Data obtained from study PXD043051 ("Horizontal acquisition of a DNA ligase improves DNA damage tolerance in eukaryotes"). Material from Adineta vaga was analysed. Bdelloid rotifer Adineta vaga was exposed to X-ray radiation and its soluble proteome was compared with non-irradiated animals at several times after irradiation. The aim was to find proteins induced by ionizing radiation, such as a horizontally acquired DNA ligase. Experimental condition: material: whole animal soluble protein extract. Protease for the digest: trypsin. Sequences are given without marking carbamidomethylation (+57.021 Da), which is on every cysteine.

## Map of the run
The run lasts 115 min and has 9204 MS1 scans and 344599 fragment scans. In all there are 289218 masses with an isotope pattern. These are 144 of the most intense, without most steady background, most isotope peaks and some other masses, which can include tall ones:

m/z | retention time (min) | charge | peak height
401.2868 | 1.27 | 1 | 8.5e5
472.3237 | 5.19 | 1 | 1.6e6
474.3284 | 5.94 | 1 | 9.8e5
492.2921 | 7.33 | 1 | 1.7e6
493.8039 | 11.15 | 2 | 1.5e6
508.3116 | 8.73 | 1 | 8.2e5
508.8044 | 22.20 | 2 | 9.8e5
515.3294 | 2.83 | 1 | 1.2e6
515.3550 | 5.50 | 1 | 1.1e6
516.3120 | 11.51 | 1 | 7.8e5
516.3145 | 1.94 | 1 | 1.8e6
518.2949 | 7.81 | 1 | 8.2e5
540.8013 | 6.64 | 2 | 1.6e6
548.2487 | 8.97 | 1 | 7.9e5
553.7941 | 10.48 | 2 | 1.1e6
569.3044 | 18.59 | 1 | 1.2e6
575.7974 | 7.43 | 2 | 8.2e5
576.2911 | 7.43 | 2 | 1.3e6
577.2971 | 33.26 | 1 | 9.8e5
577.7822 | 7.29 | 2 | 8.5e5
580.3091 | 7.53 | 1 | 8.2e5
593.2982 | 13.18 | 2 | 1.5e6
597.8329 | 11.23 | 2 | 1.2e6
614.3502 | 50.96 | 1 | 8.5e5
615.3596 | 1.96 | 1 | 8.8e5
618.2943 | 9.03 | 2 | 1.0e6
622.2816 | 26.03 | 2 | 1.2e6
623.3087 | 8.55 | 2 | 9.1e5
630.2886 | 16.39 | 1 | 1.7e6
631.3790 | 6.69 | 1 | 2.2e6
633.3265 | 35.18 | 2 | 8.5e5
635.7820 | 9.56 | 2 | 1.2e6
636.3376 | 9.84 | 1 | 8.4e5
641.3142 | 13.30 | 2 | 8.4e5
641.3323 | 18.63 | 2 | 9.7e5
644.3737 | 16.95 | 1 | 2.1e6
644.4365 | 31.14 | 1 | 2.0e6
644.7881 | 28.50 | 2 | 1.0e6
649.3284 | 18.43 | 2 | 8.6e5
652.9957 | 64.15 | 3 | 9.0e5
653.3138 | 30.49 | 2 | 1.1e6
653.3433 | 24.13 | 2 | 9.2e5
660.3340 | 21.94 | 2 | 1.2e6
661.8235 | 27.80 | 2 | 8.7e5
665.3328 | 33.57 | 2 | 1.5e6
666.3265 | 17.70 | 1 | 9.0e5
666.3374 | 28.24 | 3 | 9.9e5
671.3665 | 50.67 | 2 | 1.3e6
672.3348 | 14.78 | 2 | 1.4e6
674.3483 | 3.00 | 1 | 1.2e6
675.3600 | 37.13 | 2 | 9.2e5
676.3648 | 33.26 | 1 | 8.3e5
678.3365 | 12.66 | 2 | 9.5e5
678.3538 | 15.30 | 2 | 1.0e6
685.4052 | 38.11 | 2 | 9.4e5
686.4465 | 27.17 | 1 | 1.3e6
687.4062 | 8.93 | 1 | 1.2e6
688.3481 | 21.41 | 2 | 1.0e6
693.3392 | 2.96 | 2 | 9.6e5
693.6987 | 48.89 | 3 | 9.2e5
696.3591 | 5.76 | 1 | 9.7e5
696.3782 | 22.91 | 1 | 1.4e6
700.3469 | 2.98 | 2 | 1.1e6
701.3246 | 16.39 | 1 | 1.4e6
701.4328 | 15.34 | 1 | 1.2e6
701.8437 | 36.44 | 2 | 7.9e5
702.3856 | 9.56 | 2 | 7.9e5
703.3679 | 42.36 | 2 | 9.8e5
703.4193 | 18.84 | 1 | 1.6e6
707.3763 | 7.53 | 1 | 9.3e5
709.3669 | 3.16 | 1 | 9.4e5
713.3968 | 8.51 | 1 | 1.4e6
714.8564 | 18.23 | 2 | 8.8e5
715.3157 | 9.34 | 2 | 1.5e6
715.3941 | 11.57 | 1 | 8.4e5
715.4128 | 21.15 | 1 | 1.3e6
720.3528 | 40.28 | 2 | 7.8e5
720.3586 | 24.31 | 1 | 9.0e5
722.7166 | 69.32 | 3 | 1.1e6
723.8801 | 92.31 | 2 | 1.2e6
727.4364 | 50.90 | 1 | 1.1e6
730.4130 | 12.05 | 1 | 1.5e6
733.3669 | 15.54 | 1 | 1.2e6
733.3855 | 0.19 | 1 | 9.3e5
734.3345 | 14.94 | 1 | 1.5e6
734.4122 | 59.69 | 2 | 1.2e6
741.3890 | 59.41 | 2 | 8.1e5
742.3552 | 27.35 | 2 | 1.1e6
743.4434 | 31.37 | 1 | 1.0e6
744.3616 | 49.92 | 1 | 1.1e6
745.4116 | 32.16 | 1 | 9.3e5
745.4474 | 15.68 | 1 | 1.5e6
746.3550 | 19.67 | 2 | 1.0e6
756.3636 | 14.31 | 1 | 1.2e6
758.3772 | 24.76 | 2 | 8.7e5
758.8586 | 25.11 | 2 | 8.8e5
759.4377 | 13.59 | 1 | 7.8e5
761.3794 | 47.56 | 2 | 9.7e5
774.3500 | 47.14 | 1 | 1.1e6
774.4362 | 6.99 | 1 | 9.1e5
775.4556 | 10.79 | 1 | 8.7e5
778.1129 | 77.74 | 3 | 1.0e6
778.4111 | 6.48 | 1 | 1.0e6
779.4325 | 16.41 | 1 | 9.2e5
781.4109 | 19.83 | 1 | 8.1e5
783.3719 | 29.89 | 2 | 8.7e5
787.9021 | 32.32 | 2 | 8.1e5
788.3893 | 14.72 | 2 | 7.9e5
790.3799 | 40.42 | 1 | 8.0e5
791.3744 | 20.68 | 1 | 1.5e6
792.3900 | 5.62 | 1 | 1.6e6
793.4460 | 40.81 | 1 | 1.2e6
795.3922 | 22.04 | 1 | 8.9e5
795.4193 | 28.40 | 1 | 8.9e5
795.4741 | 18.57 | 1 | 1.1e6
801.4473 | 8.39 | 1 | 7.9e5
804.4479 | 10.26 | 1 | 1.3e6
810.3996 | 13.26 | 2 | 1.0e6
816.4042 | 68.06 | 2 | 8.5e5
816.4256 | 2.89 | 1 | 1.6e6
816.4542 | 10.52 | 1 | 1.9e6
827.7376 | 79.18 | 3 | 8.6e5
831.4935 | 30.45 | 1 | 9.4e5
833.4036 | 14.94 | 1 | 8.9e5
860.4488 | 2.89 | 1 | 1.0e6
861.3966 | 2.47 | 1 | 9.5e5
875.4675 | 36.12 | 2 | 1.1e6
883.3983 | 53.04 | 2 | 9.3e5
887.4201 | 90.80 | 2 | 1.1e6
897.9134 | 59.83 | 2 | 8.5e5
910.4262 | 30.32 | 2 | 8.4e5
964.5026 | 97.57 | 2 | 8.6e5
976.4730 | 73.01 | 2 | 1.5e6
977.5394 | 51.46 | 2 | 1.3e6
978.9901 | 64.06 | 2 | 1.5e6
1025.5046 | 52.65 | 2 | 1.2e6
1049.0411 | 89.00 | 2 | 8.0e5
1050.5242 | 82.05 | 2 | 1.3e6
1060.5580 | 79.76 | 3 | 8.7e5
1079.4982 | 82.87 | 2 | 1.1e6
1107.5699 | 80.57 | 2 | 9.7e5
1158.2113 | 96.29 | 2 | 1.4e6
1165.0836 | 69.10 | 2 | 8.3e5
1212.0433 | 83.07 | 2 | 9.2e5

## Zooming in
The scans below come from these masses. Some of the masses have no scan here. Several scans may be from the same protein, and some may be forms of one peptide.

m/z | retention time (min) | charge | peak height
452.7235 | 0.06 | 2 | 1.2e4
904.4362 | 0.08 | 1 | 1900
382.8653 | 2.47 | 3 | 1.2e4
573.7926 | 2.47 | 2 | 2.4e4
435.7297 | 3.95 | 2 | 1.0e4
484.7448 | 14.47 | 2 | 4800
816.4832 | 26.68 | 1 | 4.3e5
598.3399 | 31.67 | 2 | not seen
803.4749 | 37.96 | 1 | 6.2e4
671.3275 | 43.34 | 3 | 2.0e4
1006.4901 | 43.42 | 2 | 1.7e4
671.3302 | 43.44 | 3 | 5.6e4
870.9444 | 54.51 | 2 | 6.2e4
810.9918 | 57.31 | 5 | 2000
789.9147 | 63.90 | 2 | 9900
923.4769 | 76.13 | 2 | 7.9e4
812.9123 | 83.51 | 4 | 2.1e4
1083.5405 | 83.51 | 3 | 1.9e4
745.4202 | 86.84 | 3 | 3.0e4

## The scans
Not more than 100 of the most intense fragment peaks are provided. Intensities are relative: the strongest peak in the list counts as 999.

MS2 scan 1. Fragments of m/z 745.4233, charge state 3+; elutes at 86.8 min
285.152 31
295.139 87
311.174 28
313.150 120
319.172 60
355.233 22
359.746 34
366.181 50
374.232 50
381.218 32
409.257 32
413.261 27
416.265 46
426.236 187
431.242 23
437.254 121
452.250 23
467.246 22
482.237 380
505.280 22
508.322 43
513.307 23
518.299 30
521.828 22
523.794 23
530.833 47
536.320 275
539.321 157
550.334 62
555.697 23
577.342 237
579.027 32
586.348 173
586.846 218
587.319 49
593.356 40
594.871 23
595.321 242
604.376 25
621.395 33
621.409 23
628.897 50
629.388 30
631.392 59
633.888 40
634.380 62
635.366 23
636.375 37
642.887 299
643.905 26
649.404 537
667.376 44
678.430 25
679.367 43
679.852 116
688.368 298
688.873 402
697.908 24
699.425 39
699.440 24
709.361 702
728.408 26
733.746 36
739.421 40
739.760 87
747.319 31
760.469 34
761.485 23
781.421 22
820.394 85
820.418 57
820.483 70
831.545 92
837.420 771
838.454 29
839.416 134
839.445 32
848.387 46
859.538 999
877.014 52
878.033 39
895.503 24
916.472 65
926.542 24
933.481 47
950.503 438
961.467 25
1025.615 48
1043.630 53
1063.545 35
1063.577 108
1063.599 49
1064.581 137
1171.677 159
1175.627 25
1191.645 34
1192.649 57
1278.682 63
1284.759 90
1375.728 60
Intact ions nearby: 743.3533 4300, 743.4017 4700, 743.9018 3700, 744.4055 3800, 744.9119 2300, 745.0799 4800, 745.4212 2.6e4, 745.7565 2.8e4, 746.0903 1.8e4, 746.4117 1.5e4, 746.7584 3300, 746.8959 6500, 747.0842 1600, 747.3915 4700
Interpretation: no peptide assigned

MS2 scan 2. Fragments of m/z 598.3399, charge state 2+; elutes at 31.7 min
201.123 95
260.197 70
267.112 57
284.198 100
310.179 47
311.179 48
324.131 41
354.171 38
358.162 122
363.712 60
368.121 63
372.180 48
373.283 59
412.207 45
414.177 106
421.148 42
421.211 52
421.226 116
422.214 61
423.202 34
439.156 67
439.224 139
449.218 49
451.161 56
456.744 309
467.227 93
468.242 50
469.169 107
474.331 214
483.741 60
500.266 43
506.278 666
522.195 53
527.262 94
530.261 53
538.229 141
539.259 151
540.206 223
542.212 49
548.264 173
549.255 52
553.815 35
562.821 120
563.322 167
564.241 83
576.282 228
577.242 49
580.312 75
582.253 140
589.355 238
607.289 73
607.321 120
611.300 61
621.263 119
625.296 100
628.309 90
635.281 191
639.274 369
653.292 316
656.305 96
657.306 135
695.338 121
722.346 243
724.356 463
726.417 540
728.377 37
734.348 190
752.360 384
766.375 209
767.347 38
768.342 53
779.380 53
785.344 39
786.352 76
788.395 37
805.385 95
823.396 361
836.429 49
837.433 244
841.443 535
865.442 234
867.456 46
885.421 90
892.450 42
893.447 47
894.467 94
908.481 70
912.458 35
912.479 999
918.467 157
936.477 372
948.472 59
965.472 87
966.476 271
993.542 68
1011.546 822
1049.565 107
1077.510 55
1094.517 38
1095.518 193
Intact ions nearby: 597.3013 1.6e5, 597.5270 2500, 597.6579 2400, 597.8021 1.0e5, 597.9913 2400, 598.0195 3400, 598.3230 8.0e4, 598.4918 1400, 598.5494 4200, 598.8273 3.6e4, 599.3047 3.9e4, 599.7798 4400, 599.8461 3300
Interpretation: AIVADHDTLLK (0.99)
Protein: Uncharacterized protein (EDS130_LOCUS39873, A0A815PZN7, Adineta ricciae)
Annotation: 260.197 y2 | 284.198 b3 | 324.131 internal ADH | 363.712 y6(2+) | 368.121 internal DHD | 373.283 y3 | 412.207 b8(2+) | 421.226 y7(2+) | 423.202 internal VADH | 439.156 internal ADHD | 456.744 y8(2+) | 467.227 internal HDTL | 469.169 internal DHDT | 474.331 y4 | 506.278 y9(2+) | 553.815 y10-H2O(2+) | 562.821 y10(2+) | 563.322 y10(2+) isotope | 589.355 y5 | 607.321 b6 | 722.346 b7 | 726.417 y6 | 805.385 b8-H2O | 823.396 b8 | 841.443 y7 | 894.467 y8-H2O | 908.481 a9 | 912.479 y8 | 918.467 b9-H2O | 936.477 b9 | 993.542 y9-H2O | 1011.546 y9 | 1049.565 b10
Probable co-eluting peptide: VEELFHEYK, charge 2, m/z 597.30; its peaks: 310.179 y2 | 358.162 b3 | 576.282 y4 | 836.429 y6 | 965.472 y7 | 1094.517 y8

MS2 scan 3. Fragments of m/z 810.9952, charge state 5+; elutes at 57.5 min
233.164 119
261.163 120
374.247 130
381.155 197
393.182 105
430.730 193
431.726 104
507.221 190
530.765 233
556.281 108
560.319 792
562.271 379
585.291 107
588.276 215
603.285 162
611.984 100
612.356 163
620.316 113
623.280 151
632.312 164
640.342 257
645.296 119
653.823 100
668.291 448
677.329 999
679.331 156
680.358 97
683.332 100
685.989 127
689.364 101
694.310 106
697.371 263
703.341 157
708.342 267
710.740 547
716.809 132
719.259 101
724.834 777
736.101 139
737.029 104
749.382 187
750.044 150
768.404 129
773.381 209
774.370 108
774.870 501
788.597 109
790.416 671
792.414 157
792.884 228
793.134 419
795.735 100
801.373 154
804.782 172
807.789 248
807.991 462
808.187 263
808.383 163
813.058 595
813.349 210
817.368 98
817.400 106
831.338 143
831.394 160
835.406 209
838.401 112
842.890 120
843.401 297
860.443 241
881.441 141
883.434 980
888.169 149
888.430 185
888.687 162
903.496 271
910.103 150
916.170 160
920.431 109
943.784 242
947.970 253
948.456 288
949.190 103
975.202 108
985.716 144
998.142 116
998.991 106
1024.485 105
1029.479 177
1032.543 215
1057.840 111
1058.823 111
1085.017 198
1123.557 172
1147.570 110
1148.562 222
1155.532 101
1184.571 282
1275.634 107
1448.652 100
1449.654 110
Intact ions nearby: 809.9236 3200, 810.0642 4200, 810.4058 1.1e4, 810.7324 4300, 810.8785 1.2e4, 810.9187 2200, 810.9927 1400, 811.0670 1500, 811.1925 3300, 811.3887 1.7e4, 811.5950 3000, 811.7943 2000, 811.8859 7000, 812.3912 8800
Interpretation: LFIEHGADPNQTESEHHLTPIHVLCDAEYHGQSLR (0.99)
Protein: Uncharacterized protein (EDS130_LOCUS22929, A0A814T600, Adineta ricciae)
Annotation: 233.164 a2 | 261.163 b2 | 374.247 b3 | 381.155 internal HGAD | 430.730 y7(2+) | 530.765 y9(2+) | 560.319 y5 | 562.271 y14(3+) | 588.276 y10(2+) | 603.285 b11-NH3(2+) | 612.356 a5 | 632.312 y16(3+) | 640.342 b5 | 668.291 y11(2+) | 680.358 y6-NH3 | 685.989 b18(3+) | 697.371 b6 | 724.834 y12(2+) | 749.382 y19(3+) | 768.404 b7 | 774.370 y13(2+) | 835.406 b22(3+) | 842.890 y14(2+) | 843.401 y7-NH3 | 860.443 y7 | 883.434 b8 | 910.103 y23(3+) | 943.784 y24(3+) | 947.970 y16(2+) | 1024.485 y26(3+) | 1123.557 y19(2+) | 1448.652 y12 | 1449.654 y12 isotope
Probable co-eluting peptide: SEEQDELLGINDMK, charge 2, m/z 810.88; its peaks: 393.182 y3 | 507.221 y4 | 677.329 y6 | 790.416 y7 | 831.338 b7 | 903.496 y8 | 1032.543 y9 | 1147.570 y10 | 1275.634 y11

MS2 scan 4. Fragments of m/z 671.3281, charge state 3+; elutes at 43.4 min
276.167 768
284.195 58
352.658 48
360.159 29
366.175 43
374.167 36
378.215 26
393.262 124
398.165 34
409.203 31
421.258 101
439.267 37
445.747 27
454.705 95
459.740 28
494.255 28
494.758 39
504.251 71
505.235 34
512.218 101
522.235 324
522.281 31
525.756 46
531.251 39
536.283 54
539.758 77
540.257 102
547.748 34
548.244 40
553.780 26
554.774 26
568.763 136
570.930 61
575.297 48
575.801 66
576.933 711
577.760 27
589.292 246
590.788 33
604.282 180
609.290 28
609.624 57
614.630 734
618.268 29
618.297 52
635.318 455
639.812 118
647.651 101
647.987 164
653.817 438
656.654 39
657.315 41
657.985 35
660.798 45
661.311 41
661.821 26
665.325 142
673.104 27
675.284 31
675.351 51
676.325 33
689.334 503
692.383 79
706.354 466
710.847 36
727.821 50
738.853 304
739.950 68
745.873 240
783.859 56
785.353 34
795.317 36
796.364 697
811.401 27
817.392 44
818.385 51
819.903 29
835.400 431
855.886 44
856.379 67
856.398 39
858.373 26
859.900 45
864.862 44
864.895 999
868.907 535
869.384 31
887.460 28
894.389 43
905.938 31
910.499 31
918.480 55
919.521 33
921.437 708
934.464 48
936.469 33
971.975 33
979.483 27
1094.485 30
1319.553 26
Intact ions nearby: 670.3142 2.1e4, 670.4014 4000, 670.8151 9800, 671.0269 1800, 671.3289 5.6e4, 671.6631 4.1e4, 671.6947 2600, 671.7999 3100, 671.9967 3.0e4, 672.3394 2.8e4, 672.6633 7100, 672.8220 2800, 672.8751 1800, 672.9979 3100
Interpretation: AVIHDRPECVEALMDSR(me) (0.85) / another sequence or form (0.15)
Protein: Uncharacterized protein (EDS130_LOCUS22929, A0A814T600, Adineta ricciae)
Annotation: 276.167 y2 | 284.195 b3 | 360.159 internal LMD | 366.175 internal IHD | 374.167 y3-NH3 | 393.262 a4 | 409.203 y7-H2O(2+) | 421.258 b4 | 459.740 b8(2+) | 522.235 y4 | 522.281 internal IHDR | 531.251 b9-NH3(2+) | 536.283 b5 | 539.758 b9(2+) | 540.257 b9(2+) isotope | 547.748 y9(2+) | 548.244 y9(2+) isotope | 576.933 y14(3+) | 589.292 b10(2+) | 614.630 y15(3+) | 618.297 y5-NH3 | 635.318 y5 | 647.651 y16(3+) | 647.987 y16(3+) isotope | 653.817 b11(2+) | 660.798 y11(2+) | 665.325 precursor-H2O(3+) | 675.351 b6-NH3 | 689.334 b12(2+) | 692.383 b6 | 706.354 y6 | 738.853 y12(2+) | 745.873 b13(2+) | 796.364 y13(2+) | 811.401 b14(2+) | 817.392 y7-H2O | 835.400 y7 | 855.886 y14-H2O(2+) | 856.379 y14-NH3(2+) | 859.900 b15-H2O(2+) | 864.895 y14(2+) | 868.907 b15(2+) | 918.480 b8 | 921.437 y15(2+) | 934.464 y8 | 1094.485 y9

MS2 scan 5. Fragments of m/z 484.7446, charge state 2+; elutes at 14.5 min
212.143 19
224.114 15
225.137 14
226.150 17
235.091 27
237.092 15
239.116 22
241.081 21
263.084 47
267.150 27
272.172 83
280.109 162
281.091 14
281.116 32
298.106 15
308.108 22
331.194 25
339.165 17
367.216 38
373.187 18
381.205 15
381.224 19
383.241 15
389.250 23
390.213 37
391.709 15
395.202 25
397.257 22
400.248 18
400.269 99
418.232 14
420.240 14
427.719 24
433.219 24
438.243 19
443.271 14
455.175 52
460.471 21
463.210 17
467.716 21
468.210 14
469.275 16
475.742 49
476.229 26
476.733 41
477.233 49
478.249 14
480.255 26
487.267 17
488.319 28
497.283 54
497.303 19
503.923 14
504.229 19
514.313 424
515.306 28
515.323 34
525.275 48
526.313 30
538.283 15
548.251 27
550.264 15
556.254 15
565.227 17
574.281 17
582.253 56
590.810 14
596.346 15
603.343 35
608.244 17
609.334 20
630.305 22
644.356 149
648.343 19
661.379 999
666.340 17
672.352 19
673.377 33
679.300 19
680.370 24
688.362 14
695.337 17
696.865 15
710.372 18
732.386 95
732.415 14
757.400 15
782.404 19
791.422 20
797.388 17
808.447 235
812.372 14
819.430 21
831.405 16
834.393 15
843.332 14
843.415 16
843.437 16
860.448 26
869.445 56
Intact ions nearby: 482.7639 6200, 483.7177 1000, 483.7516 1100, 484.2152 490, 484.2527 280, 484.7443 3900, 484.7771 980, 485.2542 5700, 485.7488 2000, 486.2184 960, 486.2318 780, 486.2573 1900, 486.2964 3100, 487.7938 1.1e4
Interpretation: CFFNKPR (0.98)
Protein: Uncharacterized protein (EDS130_LOCUS22929, A0A814T600, Adineta ricciae)
Annotation: 272.172 y2 | 280.109 a2 | 308.108 b2 | 331.194 y5(2+) | 383.241 y3-NH3 | 390.213 internal FNK | 400.269 y3 | 455.175 b3 | 475.742 precursor-H2O(2+) | 476.229 precursor-NH3(2+) | 487.267 internal FNKP | 497.283 y4-NH3 | 514.313 y4 | 644.356 y5-NH3 | 661.379 y5 | 679.300 b5-H2O | 791.422 y6-NH3 | 808.447 y6

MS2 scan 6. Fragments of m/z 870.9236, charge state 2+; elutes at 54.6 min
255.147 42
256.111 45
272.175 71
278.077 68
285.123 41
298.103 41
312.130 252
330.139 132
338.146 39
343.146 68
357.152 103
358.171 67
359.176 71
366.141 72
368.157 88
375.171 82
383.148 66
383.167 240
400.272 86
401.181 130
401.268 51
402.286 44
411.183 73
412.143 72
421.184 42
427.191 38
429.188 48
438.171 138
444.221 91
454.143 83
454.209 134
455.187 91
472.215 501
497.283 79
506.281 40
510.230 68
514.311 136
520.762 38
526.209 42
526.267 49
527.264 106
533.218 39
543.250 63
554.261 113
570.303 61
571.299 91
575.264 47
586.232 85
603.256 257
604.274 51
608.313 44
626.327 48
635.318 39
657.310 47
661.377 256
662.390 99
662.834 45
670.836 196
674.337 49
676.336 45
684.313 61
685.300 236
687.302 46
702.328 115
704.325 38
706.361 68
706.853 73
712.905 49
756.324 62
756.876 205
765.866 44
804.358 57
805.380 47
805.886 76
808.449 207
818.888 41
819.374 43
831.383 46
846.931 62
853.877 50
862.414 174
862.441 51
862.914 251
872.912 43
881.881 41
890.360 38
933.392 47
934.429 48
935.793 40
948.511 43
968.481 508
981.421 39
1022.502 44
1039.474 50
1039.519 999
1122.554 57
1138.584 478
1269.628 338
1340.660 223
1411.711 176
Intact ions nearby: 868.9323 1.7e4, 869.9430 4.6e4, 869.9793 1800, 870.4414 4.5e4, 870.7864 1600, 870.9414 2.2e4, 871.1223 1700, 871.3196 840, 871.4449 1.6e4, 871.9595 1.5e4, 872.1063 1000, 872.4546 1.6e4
Relative to scan 5, this peptide measures about 772.36 Da heavier. Recurring here: scan 5's y2, y3, y4, y5 and y6.
Interpretation: NNTAAMVACFFNKPR (0.99)
Protein: Uncharacterized protein (EDS130_LOCUS22929, A0A814T600, Adineta ricciae)
Annotation: 255.147 y2-NH3 | 272.175 y2 | 312.130 b3-H2O | 330.139 b3 | 358.171 internal NTAA | 375.171 internal TAAM | 383.167 b4-H2O | 400.272 y3 | 401.181 b4 | 444.221 a5 | 454.209 b5-H2O | 455.187 b5-NH3 | 472.215 b5 | 497.283 y4-NH3 | 514.311 y4 | 575.264 a6 | 586.232 b6-NH3 | 603.256 b6 | 635.318 y10(2+) | 661.377 y5 | 670.836 y11(2+) | 684.313 b7-H2O | 685.300 b7-NH3 | 702.328 b7 | 706.361 y12(2+) | 756.324 b8-NH3 | 756.876 y13(2+) | 805.380 y14-NH3(2+) | 805.886 y14-NH3(2+) isotope | 808.449 y6 | 862.414 precursor-NH3(2+) | 862.914 precursor-NH3(2+) isotope | 933.392 b9 | 968.481 y7 | 1022.502 y8-NH3 | 1039.519 y8 | 1138.584 y9 | 1269.628 y10 | 1340.660 y11 | 1411.711 y12

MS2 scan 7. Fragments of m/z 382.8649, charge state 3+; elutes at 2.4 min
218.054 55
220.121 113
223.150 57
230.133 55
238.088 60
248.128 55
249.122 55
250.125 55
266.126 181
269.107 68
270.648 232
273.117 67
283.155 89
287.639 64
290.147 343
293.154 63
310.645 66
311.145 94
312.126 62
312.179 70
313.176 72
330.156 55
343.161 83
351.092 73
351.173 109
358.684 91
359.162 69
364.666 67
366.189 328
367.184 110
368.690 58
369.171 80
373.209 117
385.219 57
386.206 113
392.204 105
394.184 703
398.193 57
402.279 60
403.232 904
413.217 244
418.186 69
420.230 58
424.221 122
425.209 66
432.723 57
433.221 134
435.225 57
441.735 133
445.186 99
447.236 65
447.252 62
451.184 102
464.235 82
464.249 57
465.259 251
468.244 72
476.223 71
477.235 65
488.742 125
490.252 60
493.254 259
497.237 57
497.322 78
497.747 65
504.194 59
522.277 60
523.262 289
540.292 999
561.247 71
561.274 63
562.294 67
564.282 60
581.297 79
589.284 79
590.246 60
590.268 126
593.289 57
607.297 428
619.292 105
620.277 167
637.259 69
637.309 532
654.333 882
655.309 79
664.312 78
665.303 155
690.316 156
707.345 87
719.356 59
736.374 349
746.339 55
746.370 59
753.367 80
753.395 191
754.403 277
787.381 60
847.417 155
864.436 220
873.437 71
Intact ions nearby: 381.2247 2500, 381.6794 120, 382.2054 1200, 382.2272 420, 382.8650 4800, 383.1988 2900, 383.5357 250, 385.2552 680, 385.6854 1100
Interpretation: HGAQVNHLDR (0.99)
Protein: Uncharacterized protein (EDS130_LOCUS22929, A0A814T600, Adineta ricciae)
Annotation: 266.126 b3 | 270.648 y4(2+) | 273.117 y2-NH3 | 290.147 y2 | 366.189 a4 | 368.690 y6-NH3(2+) | 385.219 y3-H2O | 386.206 y3-NH3 | 394.184 b4 | 403.232 y3 | 413.217 internal AQVN | 432.723 y7-NH3(2+) | 465.259 a5 | 468.244 y8-NH3(2+) | 476.223 b5-NH3 | 493.254 b5 | 522.277 y4-H2O | 523.262 y4-NH3 | 540.292 y4 | 589.284 b6-H2O | 590.268 b6-NH3 | 607.297 b6 | 637.309 y5-NH3 | 654.333 y5 | 736.374 y6-NH3 | 753.395 y6 | 864.436 y7-NH3

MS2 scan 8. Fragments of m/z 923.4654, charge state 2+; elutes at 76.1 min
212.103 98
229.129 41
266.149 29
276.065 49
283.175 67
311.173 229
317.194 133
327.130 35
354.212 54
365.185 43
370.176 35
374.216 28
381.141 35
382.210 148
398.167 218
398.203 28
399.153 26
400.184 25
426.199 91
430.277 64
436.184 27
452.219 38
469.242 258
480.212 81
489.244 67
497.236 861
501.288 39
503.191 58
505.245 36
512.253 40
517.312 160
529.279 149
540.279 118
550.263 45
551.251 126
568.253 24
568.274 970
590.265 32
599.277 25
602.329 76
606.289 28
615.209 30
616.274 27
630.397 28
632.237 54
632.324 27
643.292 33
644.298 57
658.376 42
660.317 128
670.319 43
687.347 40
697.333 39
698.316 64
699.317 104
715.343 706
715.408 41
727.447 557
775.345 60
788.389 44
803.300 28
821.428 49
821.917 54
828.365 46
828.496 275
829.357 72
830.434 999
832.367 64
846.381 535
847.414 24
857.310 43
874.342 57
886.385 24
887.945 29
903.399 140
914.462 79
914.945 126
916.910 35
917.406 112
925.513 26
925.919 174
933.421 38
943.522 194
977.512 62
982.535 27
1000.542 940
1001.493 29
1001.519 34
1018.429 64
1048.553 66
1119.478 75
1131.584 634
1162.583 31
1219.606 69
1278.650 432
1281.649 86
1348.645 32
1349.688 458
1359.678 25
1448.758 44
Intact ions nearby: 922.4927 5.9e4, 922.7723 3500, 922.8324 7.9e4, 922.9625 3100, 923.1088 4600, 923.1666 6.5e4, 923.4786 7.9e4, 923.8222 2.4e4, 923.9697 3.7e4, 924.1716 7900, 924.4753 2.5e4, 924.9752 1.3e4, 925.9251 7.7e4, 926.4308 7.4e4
Interpretation: ADPNVAFMGDTPLSIAAR (0.99)
Protein: Uncharacterized protein (EDS130_LOCUS22929, A0A814T600, Adineta ricciae)
Annotation: 212.103 internal PN | 229.129 y2-NH3 | 311.173 internal PNV | 317.194 y3 | 327.130 internal DPN | 370.176 a4 | 381.141 b4-NH3 | 382.210 internal PNVA | 398.167 b4 | 426.199 internal DPNV | 430.277 y4 | 469.242 a5 | 480.212 b5-NH3 | 497.236 b5 | 517.312 y5 | 529.279 internal PNVAF | 540.279 a6 | 550.263 b6-H2O | 551.251 b6-NH3 | 568.274 b6 | 630.397 y6 | 660.317 internal PNVAFM | 687.347 a7 | 697.333 b7-H2O | 698.316 b7-NH3 | 715.343 b7 | 727.447 y7 | 821.428 y16-H2O(2+) | 821.917 y16-NH3(2+) | 828.365 b8-H2O | 828.496 y8 | 829.357 b8-NH3 | 830.434 y16(2+) | 846.381 b8 | 886.385 b9-NH3 | 887.945 y17(2+) | 903.399 b9 | 914.462 precursor-H2O(2+) | 914.945 precursor-NH3(2+) | 925.513 y9-H2O | 943.522 y9 | 982.535 y10-H2O | 1000.542 y10 | 1018.429 b10 | 1119.478 b11 | 1131.584 y11 | 1278.650 y12 | 1349.688 y13 | 1448.758 y14

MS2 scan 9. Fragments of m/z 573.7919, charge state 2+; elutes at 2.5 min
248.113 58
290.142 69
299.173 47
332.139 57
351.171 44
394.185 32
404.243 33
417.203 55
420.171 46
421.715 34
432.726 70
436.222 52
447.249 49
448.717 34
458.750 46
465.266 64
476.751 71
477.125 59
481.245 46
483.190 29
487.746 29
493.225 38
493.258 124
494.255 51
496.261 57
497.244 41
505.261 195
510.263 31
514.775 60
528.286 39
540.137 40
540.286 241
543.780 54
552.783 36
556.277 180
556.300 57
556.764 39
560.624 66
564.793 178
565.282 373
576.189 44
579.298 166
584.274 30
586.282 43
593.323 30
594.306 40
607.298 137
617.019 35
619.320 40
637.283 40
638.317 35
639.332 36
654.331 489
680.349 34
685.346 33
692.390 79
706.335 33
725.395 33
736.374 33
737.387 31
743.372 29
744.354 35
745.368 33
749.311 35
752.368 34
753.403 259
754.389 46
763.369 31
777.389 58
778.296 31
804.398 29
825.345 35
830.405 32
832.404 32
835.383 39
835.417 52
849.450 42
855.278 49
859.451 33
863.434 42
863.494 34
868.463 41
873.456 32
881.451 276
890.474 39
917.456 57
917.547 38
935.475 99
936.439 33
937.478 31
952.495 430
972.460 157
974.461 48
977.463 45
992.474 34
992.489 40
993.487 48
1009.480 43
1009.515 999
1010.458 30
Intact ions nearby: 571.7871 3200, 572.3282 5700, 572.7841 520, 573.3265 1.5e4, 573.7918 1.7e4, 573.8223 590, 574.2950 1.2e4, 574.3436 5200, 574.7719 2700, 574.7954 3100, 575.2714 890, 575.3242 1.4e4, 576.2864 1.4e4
Same neutral mass as scan 7, at another charge and at about the same time. Recurring here: that scan's b4, b5, b6, y2, y4, y5 and y6.
Interpretation: HGAQVNHLDR (0.99)
Protein: Uncharacterized protein (EDS130_LOCUS22929, A0A814T600, Adineta ricciae)
Annotation: 248.113 b3-H2O | 290.142 y2 | 299.173 internal AQV | 394.185 b4 | 432.726 y7-NH3(2+) | 476.751 y8(2+) | 493.258 b5 | 496.261 y9-H2O(2+) | 505.261 y9(2+) | 540.286 y4 | 564.793 precursor-H2O(2+) | 565.282 precursor-NH3(2+) | 579.298 a6 | 607.298 b6 | 654.331 y5 | 736.374 y6-NH3 | 744.354 b7 | 753.403 y6 | 863.434 y7-H2O | 881.451 y7 | 935.475 y8-NH3 | 952.495 y8 | 972.460 b9 | 992.489 y9-NH3 | 993.487 y9-NH3 isotope | 1009.515 y9

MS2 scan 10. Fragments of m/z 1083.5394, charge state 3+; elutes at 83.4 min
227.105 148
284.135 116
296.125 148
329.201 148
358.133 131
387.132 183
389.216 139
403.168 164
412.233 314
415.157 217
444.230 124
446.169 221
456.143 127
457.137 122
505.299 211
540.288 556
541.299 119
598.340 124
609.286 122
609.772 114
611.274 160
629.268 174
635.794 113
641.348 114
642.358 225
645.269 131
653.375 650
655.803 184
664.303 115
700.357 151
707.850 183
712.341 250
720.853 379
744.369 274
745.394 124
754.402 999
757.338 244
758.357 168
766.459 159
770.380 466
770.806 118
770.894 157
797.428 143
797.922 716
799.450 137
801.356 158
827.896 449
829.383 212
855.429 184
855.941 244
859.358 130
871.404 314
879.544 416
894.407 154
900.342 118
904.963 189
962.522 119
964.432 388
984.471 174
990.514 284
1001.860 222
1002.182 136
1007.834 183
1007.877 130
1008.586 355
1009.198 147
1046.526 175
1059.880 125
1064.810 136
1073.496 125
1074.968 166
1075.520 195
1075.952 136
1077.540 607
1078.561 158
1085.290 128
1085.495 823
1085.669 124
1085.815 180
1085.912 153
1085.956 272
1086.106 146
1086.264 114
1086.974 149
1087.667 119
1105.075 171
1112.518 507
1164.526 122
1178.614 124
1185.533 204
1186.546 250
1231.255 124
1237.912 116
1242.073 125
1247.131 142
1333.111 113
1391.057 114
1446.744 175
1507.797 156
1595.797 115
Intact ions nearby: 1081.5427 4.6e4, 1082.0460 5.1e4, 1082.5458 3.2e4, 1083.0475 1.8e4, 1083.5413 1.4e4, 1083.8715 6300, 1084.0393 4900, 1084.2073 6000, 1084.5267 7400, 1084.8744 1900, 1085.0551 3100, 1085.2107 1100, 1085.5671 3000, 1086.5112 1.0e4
Interpretation: none found

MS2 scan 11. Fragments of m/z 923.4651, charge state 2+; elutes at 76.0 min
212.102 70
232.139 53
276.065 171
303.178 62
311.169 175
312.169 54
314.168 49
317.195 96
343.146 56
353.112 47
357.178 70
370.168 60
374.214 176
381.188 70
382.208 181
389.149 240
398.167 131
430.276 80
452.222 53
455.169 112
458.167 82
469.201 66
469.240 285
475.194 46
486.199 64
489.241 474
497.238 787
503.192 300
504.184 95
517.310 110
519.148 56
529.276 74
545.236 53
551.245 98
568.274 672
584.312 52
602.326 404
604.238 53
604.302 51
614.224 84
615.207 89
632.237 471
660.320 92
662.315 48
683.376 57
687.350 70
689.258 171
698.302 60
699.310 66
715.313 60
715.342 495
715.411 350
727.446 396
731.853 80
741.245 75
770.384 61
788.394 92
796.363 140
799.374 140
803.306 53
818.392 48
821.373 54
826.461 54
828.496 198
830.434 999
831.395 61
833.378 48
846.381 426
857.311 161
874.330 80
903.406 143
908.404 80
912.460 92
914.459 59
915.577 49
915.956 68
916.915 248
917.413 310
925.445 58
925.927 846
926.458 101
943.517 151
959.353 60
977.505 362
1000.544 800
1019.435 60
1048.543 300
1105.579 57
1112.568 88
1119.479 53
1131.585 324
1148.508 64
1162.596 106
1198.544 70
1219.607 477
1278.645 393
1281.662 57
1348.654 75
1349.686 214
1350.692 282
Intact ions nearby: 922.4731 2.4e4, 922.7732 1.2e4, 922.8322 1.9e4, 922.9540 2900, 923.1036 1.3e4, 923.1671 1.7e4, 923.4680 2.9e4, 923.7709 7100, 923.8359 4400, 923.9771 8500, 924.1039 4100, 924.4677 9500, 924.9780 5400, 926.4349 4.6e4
Same precursor as scan 8 and at about the same time. Recurring here: that scan's y7, y8, y9, y10, y11, y12, y13 and y16(2+).
Interpretation: ADPNVAFMGDTPLSIAAR (0.99)
Protein: Uncharacterized protein (EDS130_LOCUS22929, A0A814T600, Adineta ricciae)
Annotation: 317.195 y3 | 382.208 internal PNVA | 398.167 b4 | 430.276 y4 | 469.240 a5 | 497.238 b5 | 517.310 y5 | 529.276 internal PNVAF | 551.245 b6-NH3 | 568.274 b6 | 660.320 internal PNVAFM | 687.350 a7 | 715.342 b7 | 727.446 y7 | 818.392 a8 | 828.496 y8 | 830.434 y16(2+) | 846.381 b8 | 903.406 b9 | 914.459 precursor-H2O(2+) | 943.517 y9 | 1000.544 y10 | 1119.479 b11 | 1131.585 y11 | 1278.645 y12 | 1349.686 y13 | 1350.692 y13 isotope

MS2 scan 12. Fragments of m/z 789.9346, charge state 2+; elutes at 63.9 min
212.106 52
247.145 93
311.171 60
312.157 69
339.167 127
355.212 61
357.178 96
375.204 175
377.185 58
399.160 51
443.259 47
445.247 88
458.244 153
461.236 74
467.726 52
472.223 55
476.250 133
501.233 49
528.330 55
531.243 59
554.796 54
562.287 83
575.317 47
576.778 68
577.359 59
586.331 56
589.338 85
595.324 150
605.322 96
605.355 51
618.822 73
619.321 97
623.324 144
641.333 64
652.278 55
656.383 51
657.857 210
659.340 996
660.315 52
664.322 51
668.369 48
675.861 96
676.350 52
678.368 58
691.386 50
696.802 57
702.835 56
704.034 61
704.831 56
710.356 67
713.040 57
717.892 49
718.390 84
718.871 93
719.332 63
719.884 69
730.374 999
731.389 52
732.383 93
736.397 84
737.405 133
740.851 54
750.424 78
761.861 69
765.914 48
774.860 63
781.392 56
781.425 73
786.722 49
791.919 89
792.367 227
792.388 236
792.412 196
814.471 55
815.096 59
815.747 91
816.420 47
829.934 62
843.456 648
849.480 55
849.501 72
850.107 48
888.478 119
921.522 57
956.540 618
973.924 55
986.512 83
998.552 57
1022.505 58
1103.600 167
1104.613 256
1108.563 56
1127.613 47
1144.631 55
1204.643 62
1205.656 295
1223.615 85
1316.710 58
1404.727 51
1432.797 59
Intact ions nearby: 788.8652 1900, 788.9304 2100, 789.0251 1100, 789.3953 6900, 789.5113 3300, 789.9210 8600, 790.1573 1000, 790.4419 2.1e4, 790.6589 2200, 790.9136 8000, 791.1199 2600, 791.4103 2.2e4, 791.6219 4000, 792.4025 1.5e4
Interpretation: FVQTFILAPTENAK (0.99)
Protein: Uncharacterized protein (EDS130_LOCUS39873, A0A815PZN7, Adineta ricciae)
Annotation: 247.145 b2 | 357.178 y7-NH3(2+) | 375.204 b3 | 458.244 b4-H2O | 461.236 y4 | 476.250 b4 | 562.287 y5 | 595.324 a5 | 623.324 b5 | 641.333 y6-H2O | 657.857 y12-H2O(2+) | 659.340 y6 | 718.390 b6-H2O | 730.374 y7 | 736.397 b6 | 781.425 precursor-NH3(2+) | 843.456 y8 | 849.480 b7 | 956.540 y9 | 1103.600 y10 | 1204.643 y11

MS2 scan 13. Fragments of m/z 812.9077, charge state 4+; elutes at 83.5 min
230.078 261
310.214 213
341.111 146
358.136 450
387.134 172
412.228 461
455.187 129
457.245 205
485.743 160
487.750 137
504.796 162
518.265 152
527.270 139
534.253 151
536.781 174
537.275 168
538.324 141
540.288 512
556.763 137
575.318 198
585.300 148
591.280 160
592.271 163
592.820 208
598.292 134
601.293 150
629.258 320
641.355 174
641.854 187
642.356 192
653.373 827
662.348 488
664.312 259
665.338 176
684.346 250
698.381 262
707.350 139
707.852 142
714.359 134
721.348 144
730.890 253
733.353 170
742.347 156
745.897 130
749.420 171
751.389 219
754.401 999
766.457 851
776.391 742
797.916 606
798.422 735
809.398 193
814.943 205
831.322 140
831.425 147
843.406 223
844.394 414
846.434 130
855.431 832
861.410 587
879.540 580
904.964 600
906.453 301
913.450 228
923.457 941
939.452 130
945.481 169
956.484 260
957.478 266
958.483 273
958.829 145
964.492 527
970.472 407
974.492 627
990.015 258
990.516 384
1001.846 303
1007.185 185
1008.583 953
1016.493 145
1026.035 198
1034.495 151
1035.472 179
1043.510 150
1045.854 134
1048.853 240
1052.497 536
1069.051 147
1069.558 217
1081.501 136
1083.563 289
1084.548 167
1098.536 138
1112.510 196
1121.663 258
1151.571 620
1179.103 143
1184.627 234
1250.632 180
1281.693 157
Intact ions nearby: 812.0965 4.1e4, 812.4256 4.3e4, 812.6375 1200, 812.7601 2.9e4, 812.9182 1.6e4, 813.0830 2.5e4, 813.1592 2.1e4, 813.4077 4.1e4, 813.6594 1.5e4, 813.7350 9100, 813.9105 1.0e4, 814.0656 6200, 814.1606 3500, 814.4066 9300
Interpretation: NDQGGTALHFASAGIVDSPE(me)CVE(me)VLLQHGAK (0.30) / another sequence or form (0.70)
Protein: Uncharacterized protein (EDS130_LOCUS22929, A0A814T600, Adineta ricciae), if the peptide is right
Annotation: 230.078 b2 | 341.111 b3-NH3 | 358.136 b3 | 412.228 y4 | 504.796 y9(2+) | 540.288 y5 | 556.763 b11(2+) | 653.373 y6 | 742.347 internal PE(me)CVE(me)V | 754.401 y13(2+) | 766.457 y7 | 797.916 y14(2+) | 798.422 y14(2+) isotope | 831.425 y23(3+) | 855.431 y15(2+) | 904.964 y16(2+) | 945.481 y27(3+) | 964.492 y28(3+) | 990.015 y18(2+) | 990.516 y18(2+) isotope | 1007.185 y29(3+) | 1008.583 y9 | 1069.051 y20(2+) | 1069.558 y20(2+) isotope | 1112.510 b11

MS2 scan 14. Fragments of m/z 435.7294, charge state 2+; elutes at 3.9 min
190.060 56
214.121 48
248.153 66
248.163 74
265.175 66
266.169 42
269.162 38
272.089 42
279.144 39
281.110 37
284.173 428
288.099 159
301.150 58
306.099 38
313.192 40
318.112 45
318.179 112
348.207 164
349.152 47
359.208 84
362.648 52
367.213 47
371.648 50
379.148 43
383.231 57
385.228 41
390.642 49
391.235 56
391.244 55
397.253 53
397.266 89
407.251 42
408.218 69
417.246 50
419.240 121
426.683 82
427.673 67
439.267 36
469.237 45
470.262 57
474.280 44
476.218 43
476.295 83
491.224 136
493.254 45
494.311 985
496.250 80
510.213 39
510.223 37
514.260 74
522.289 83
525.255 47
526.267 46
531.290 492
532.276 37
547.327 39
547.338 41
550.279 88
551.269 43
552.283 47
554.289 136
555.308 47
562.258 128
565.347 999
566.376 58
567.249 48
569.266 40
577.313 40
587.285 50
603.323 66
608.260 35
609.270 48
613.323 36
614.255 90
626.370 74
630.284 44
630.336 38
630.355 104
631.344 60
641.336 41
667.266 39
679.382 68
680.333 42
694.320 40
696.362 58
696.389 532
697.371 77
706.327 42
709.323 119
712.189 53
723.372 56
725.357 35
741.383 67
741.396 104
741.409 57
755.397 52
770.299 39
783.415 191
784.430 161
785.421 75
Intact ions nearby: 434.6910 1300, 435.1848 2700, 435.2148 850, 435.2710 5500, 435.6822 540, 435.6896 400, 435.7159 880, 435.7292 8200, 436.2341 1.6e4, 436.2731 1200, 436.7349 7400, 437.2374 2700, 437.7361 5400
Interpretation: SSMAPIHK (0.99)
Protein: Uncharacterized protein (EDS130_LOCUS22929, A0A814T600, Adineta ricciae)
Annotation: 284.173 y2 | 288.099 b3-H2O | 397.253 y3 | 419.240 internal APIH | 494.311 y4 | 565.347 y5 | 587.285 b6 | 696.389 y6 | 706.327 b7-H2O | 783.415 y7

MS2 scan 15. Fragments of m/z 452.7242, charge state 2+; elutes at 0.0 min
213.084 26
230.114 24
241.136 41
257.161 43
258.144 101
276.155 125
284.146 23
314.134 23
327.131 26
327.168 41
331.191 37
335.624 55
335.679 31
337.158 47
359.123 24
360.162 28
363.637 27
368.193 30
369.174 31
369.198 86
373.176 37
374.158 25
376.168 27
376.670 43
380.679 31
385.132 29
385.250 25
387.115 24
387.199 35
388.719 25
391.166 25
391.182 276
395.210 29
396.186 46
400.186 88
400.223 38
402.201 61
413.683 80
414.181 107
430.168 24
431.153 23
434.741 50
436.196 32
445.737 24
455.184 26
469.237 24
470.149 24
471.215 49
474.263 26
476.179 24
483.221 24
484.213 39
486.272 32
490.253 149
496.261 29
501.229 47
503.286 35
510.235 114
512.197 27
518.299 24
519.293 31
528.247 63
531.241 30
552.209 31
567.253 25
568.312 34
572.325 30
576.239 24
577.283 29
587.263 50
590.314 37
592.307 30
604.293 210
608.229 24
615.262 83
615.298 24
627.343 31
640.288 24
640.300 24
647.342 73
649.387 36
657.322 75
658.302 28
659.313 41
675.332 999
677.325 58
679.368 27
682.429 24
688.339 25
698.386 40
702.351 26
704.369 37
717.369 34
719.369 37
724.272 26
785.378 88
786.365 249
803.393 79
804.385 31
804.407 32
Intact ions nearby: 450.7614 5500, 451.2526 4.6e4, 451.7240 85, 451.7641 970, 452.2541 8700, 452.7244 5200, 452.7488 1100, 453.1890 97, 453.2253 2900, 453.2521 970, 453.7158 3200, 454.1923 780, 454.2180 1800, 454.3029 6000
Interpretation: TQANVDEK (0.95)
Protein: a variant or close relative of Uncharacterized protein (EDS130_LOCUS22929, A0A814T600, Adineta ricciae)
Annotation: 213.084 b2-NH3 | 230.114 b2 | 258.144 y2-H2O | 276.155 y2 | 373.176 y3-H2O | 374.158 y3-NH3 | 391.182 y3 | 400.186 internal ANVD | 402.201 y7(2+) | 490.253 y4 | 587.263 y5-NH3 | 604.293 y5 | 657.322 y6-H2O | 658.302 y6-NH3 | 675.332 y6 | 785.378 y7-H2O | 786.365 y7-NH3 | 803.393 y7

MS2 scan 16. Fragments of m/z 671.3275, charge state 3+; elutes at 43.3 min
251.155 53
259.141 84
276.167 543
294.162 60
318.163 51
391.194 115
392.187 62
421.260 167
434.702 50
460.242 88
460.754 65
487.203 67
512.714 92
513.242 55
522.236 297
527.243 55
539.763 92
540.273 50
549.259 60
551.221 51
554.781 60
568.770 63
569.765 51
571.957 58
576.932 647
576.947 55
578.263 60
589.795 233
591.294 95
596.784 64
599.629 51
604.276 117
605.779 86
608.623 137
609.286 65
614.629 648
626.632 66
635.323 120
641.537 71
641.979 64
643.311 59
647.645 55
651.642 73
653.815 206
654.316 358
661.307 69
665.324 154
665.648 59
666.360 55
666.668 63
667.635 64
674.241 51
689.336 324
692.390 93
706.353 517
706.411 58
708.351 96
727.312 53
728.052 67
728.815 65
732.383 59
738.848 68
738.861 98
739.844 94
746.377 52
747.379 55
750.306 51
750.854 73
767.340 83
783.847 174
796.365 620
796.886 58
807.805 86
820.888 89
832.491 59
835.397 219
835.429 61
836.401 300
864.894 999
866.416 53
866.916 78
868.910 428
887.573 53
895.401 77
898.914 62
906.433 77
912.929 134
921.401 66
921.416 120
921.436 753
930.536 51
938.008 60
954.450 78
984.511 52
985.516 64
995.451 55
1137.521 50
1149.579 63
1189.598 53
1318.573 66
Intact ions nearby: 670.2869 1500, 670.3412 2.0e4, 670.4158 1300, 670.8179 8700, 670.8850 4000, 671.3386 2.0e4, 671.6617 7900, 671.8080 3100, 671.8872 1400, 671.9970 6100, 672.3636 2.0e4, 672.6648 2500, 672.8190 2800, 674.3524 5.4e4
The same precursor as scan 4 and at about the same time. Recurring here: that scan's y7, y12(2+), y13(2+), y14(2+), y14(3+), y15(2+), y15(3+) and y16(3+).
Interpretation: AVIHDRPECVEALMDSR(me) (0.85) / another sequence or form (0.15)
Protein: Uncharacterized protein (EDS130_LOCUS22929, A0A814T600, Adineta ricciae)
Annotation: 259.141 y2-NH3 | 276.167 y2 | 318.163 y5(2+) | 391.194 y3 | 421.260 b4 | 522.236 y4 | 539.763 b9(2+) | 576.932 y14(3+) | 614.629 y15(3+) | 635.323 y5 | 647.645 y16(3+) | 653.815 b11(2+) | 665.324 precursor-H2O(3+) | 665.648 precursor-NH3(3+) | 689.336 b12(2+) | 692.390 b6 | 706.353 y6 | 738.848 y12(2+) | 796.365 y13(2+) | 835.397 y7 | 864.894 y14(2+) | 868.910 b15(2+) | 912.929 y15-NH3(2+) | 921.436 y15(2+)

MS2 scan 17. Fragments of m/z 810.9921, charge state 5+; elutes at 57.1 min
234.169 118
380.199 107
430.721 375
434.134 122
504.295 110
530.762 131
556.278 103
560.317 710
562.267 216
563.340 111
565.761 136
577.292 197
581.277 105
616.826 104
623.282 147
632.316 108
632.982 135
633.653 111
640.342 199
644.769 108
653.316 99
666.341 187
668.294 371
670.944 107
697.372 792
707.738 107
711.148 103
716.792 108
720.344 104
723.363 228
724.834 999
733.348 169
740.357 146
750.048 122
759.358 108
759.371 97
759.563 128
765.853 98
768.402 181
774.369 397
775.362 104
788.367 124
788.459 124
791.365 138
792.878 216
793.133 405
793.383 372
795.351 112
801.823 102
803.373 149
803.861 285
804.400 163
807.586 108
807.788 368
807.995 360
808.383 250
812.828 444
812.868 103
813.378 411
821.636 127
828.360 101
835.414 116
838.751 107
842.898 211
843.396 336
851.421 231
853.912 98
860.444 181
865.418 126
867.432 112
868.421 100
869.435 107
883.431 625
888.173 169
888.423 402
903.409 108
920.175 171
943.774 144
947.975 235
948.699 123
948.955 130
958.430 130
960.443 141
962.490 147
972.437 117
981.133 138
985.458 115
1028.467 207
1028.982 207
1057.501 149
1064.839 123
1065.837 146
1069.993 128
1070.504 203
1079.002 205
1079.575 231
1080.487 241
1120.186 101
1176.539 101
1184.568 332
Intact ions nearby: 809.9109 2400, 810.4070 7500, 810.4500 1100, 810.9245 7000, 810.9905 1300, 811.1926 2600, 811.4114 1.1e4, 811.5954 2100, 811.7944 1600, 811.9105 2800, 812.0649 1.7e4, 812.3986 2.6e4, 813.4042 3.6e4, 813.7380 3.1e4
The same precursor as scan 3 and at about the same time. Shared peaks include scan 3's y11(2+), y12(2+), y13(2+), y14(2+), y14(3+), y16(2+), y16(3+) and y24(3+).
Interpretation: LFIEHGADPNQTESEHHLTPIHVLCDAEYHGQSLR (0.90)
Protein: Uncharacterized protein (EDS130_LOCUS22929, A0A814T600, Adineta ricciae)
Annotation: 430.721 y7(2+) | 530.762 y9(2+) | 560.317 y5 | 562.267 y14(3+) | 632.316 y16(3+) | 640.342 b5 | 653.316 b12-H2O(2+) | 668.294 y11(2+) | 697.372 b6 | 724.834 y12(2+) | 765.853 y13-NH3(2+) | 768.402 b7 | 774.369 y13(2+) | 788.367 y34(5+) | 807.586 precursor-NH3(5+) | 807.788 precursor-NH3(5+) isotope | 807.995 precursor-NH3(5+) 2nd isotope | 835.414 b22(3+) | 842.898 y14(2+) | 843.396 y7-NH3 | 860.444 y7 | 865.418 b8-H2O | 868.421 b23(3+) | 883.431 b8 | 903.409 b16(2+) | 943.774 y24(3+) | 947.975 y16(2+) | 962.490 b9-H2O | 972.437 y8-NH3 | 1028.467 b18(2+) | 1069.993 b19-H2O(2+) | 1070.504 b19-NH3(2+) | 1079.002 b19(2+)

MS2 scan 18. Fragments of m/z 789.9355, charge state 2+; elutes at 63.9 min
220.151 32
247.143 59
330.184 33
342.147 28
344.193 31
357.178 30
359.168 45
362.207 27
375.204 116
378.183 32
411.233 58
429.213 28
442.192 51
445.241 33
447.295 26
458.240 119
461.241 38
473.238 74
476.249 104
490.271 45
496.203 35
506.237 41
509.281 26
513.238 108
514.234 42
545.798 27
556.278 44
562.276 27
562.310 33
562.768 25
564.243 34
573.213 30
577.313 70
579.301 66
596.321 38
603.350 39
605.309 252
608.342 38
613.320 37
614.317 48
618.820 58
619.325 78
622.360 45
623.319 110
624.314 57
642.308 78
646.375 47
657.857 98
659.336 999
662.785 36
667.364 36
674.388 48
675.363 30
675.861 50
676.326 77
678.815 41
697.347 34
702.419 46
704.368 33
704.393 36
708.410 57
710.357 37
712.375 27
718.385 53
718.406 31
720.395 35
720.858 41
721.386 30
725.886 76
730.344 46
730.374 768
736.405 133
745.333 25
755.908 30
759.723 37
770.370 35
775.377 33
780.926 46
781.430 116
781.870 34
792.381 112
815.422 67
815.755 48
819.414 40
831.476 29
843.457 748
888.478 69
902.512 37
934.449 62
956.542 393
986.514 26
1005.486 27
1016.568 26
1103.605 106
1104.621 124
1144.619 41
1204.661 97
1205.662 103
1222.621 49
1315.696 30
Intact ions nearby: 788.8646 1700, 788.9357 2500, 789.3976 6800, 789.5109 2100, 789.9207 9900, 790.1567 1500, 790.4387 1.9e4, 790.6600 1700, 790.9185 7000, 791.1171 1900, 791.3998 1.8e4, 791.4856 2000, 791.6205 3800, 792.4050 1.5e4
Same precursor as scan 12 and at about the same time. Shared peaks include that scan's y4, y5, y6, y7, y8, y9, y10 and y11.
Interpretation: FVQTFILAPTENAK (0.99)
Protein: Uncharacterized protein (EDS130_LOCUS39873, A0A815PZN7, Adineta ricciae)
Annotation: 247.143 b2 | 357.178 y7-NH3(2+) | 362.207 internal TFI | 375.204 b3 | 442.192 internal PTEN | 458.240 b4-H2O | 461.241 y4 | 476.249 b4 | 562.276 y5 | 605.309 b5-H2O | 623.319 b5 | 642.308 y6-NH3 | 657.857 y12-H2O(2+) | 659.336 y6 | 708.410 a6 | 712.375 y7-H2O | 718.385 b6-H2O | 730.374 y7 | 736.405 b6 | 780.926 precursor-H2O(2+) | 781.430 precursor-NH3(2+) | 831.476 b7-H2O | 843.457 y8 | 902.512 b8-H2O | 956.542 y9 | 1103.605 y10 | 1204.661 y11 | 1205.662 y11 isotope | 1315.696 y12-NH3

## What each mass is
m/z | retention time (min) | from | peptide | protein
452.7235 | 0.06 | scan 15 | TQANVDEK | a variant or close relative of Uncharacterized protein (A0A814T600)
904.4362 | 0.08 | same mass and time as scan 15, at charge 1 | TQANVDEK | a variant or close relative of Uncharacterized protein (A0A814T600)
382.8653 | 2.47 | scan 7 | HGAQVNHLDR | Uncharacterized protein (A0A814T600)
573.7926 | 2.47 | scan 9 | HGAQVNHLDR | Uncharacterized protein (A0A814T600)
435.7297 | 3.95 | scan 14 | SSMAPIHK | Uncharacterized protein (A0A814T600)
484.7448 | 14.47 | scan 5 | CFFNKPR | Uncharacterized protein (A0A814T600)
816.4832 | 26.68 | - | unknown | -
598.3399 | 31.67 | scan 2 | AIVADHDTLLK | Uncharacterized protein (A0A815PZN7)
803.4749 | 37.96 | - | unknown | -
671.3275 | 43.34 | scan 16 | AVIHDRPECVEALMDSR(me) | Uncharacterized protein (A0A814T600)
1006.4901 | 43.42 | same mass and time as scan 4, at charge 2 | AVIHDRPECVEALMDSR(me) | Uncharacterized protein (A0A814T600)
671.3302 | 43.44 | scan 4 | AVIHDRPECVEALMDSR(me) | Uncharacterized protein (A0A814T600)
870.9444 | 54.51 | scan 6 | NNTAAMVACFFNKPR | Uncharacterized protein (A0A814T600)
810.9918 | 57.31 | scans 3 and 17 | LFIEHGADPNQTESEHHLTPIHVLCDAEYHGQSLR | Uncharacterized protein (A0A814T600)
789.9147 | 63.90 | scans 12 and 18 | FVQTFILAPTENAK | Uncharacterized protein (A0A815PZN7)
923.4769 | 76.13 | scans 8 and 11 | ADPNVAFMGDTPLSIAAR | Uncharacterized protein (A0A814T600)
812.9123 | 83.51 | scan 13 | NDQGGTALHFASAGIVDSPE(me)CVE(me)VLLQHGAK (only a guess) | Uncharacterized protein (A0A814T600), if the peptide is right
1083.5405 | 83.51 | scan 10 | unknown | -
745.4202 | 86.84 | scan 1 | unknown | -

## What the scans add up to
- Scans 2, 12 and 18: 2 peptides of Uncharacterized protein (EDS130_LOCUS39873, A0A815PZN7, Adineta ricciae). These scans cover residues 128-141 and 381-391 of its 459 residues.
- Scans 3, 4, 5, 6, 7, 8, 9, 11, 14, 15, 16 and 17: 8 peptides of Uncharacterized protein (EDS130_LOCUS22929, A0A814T600, Adineta ricciae) or of its close relatives. Scan 13 may belong here too.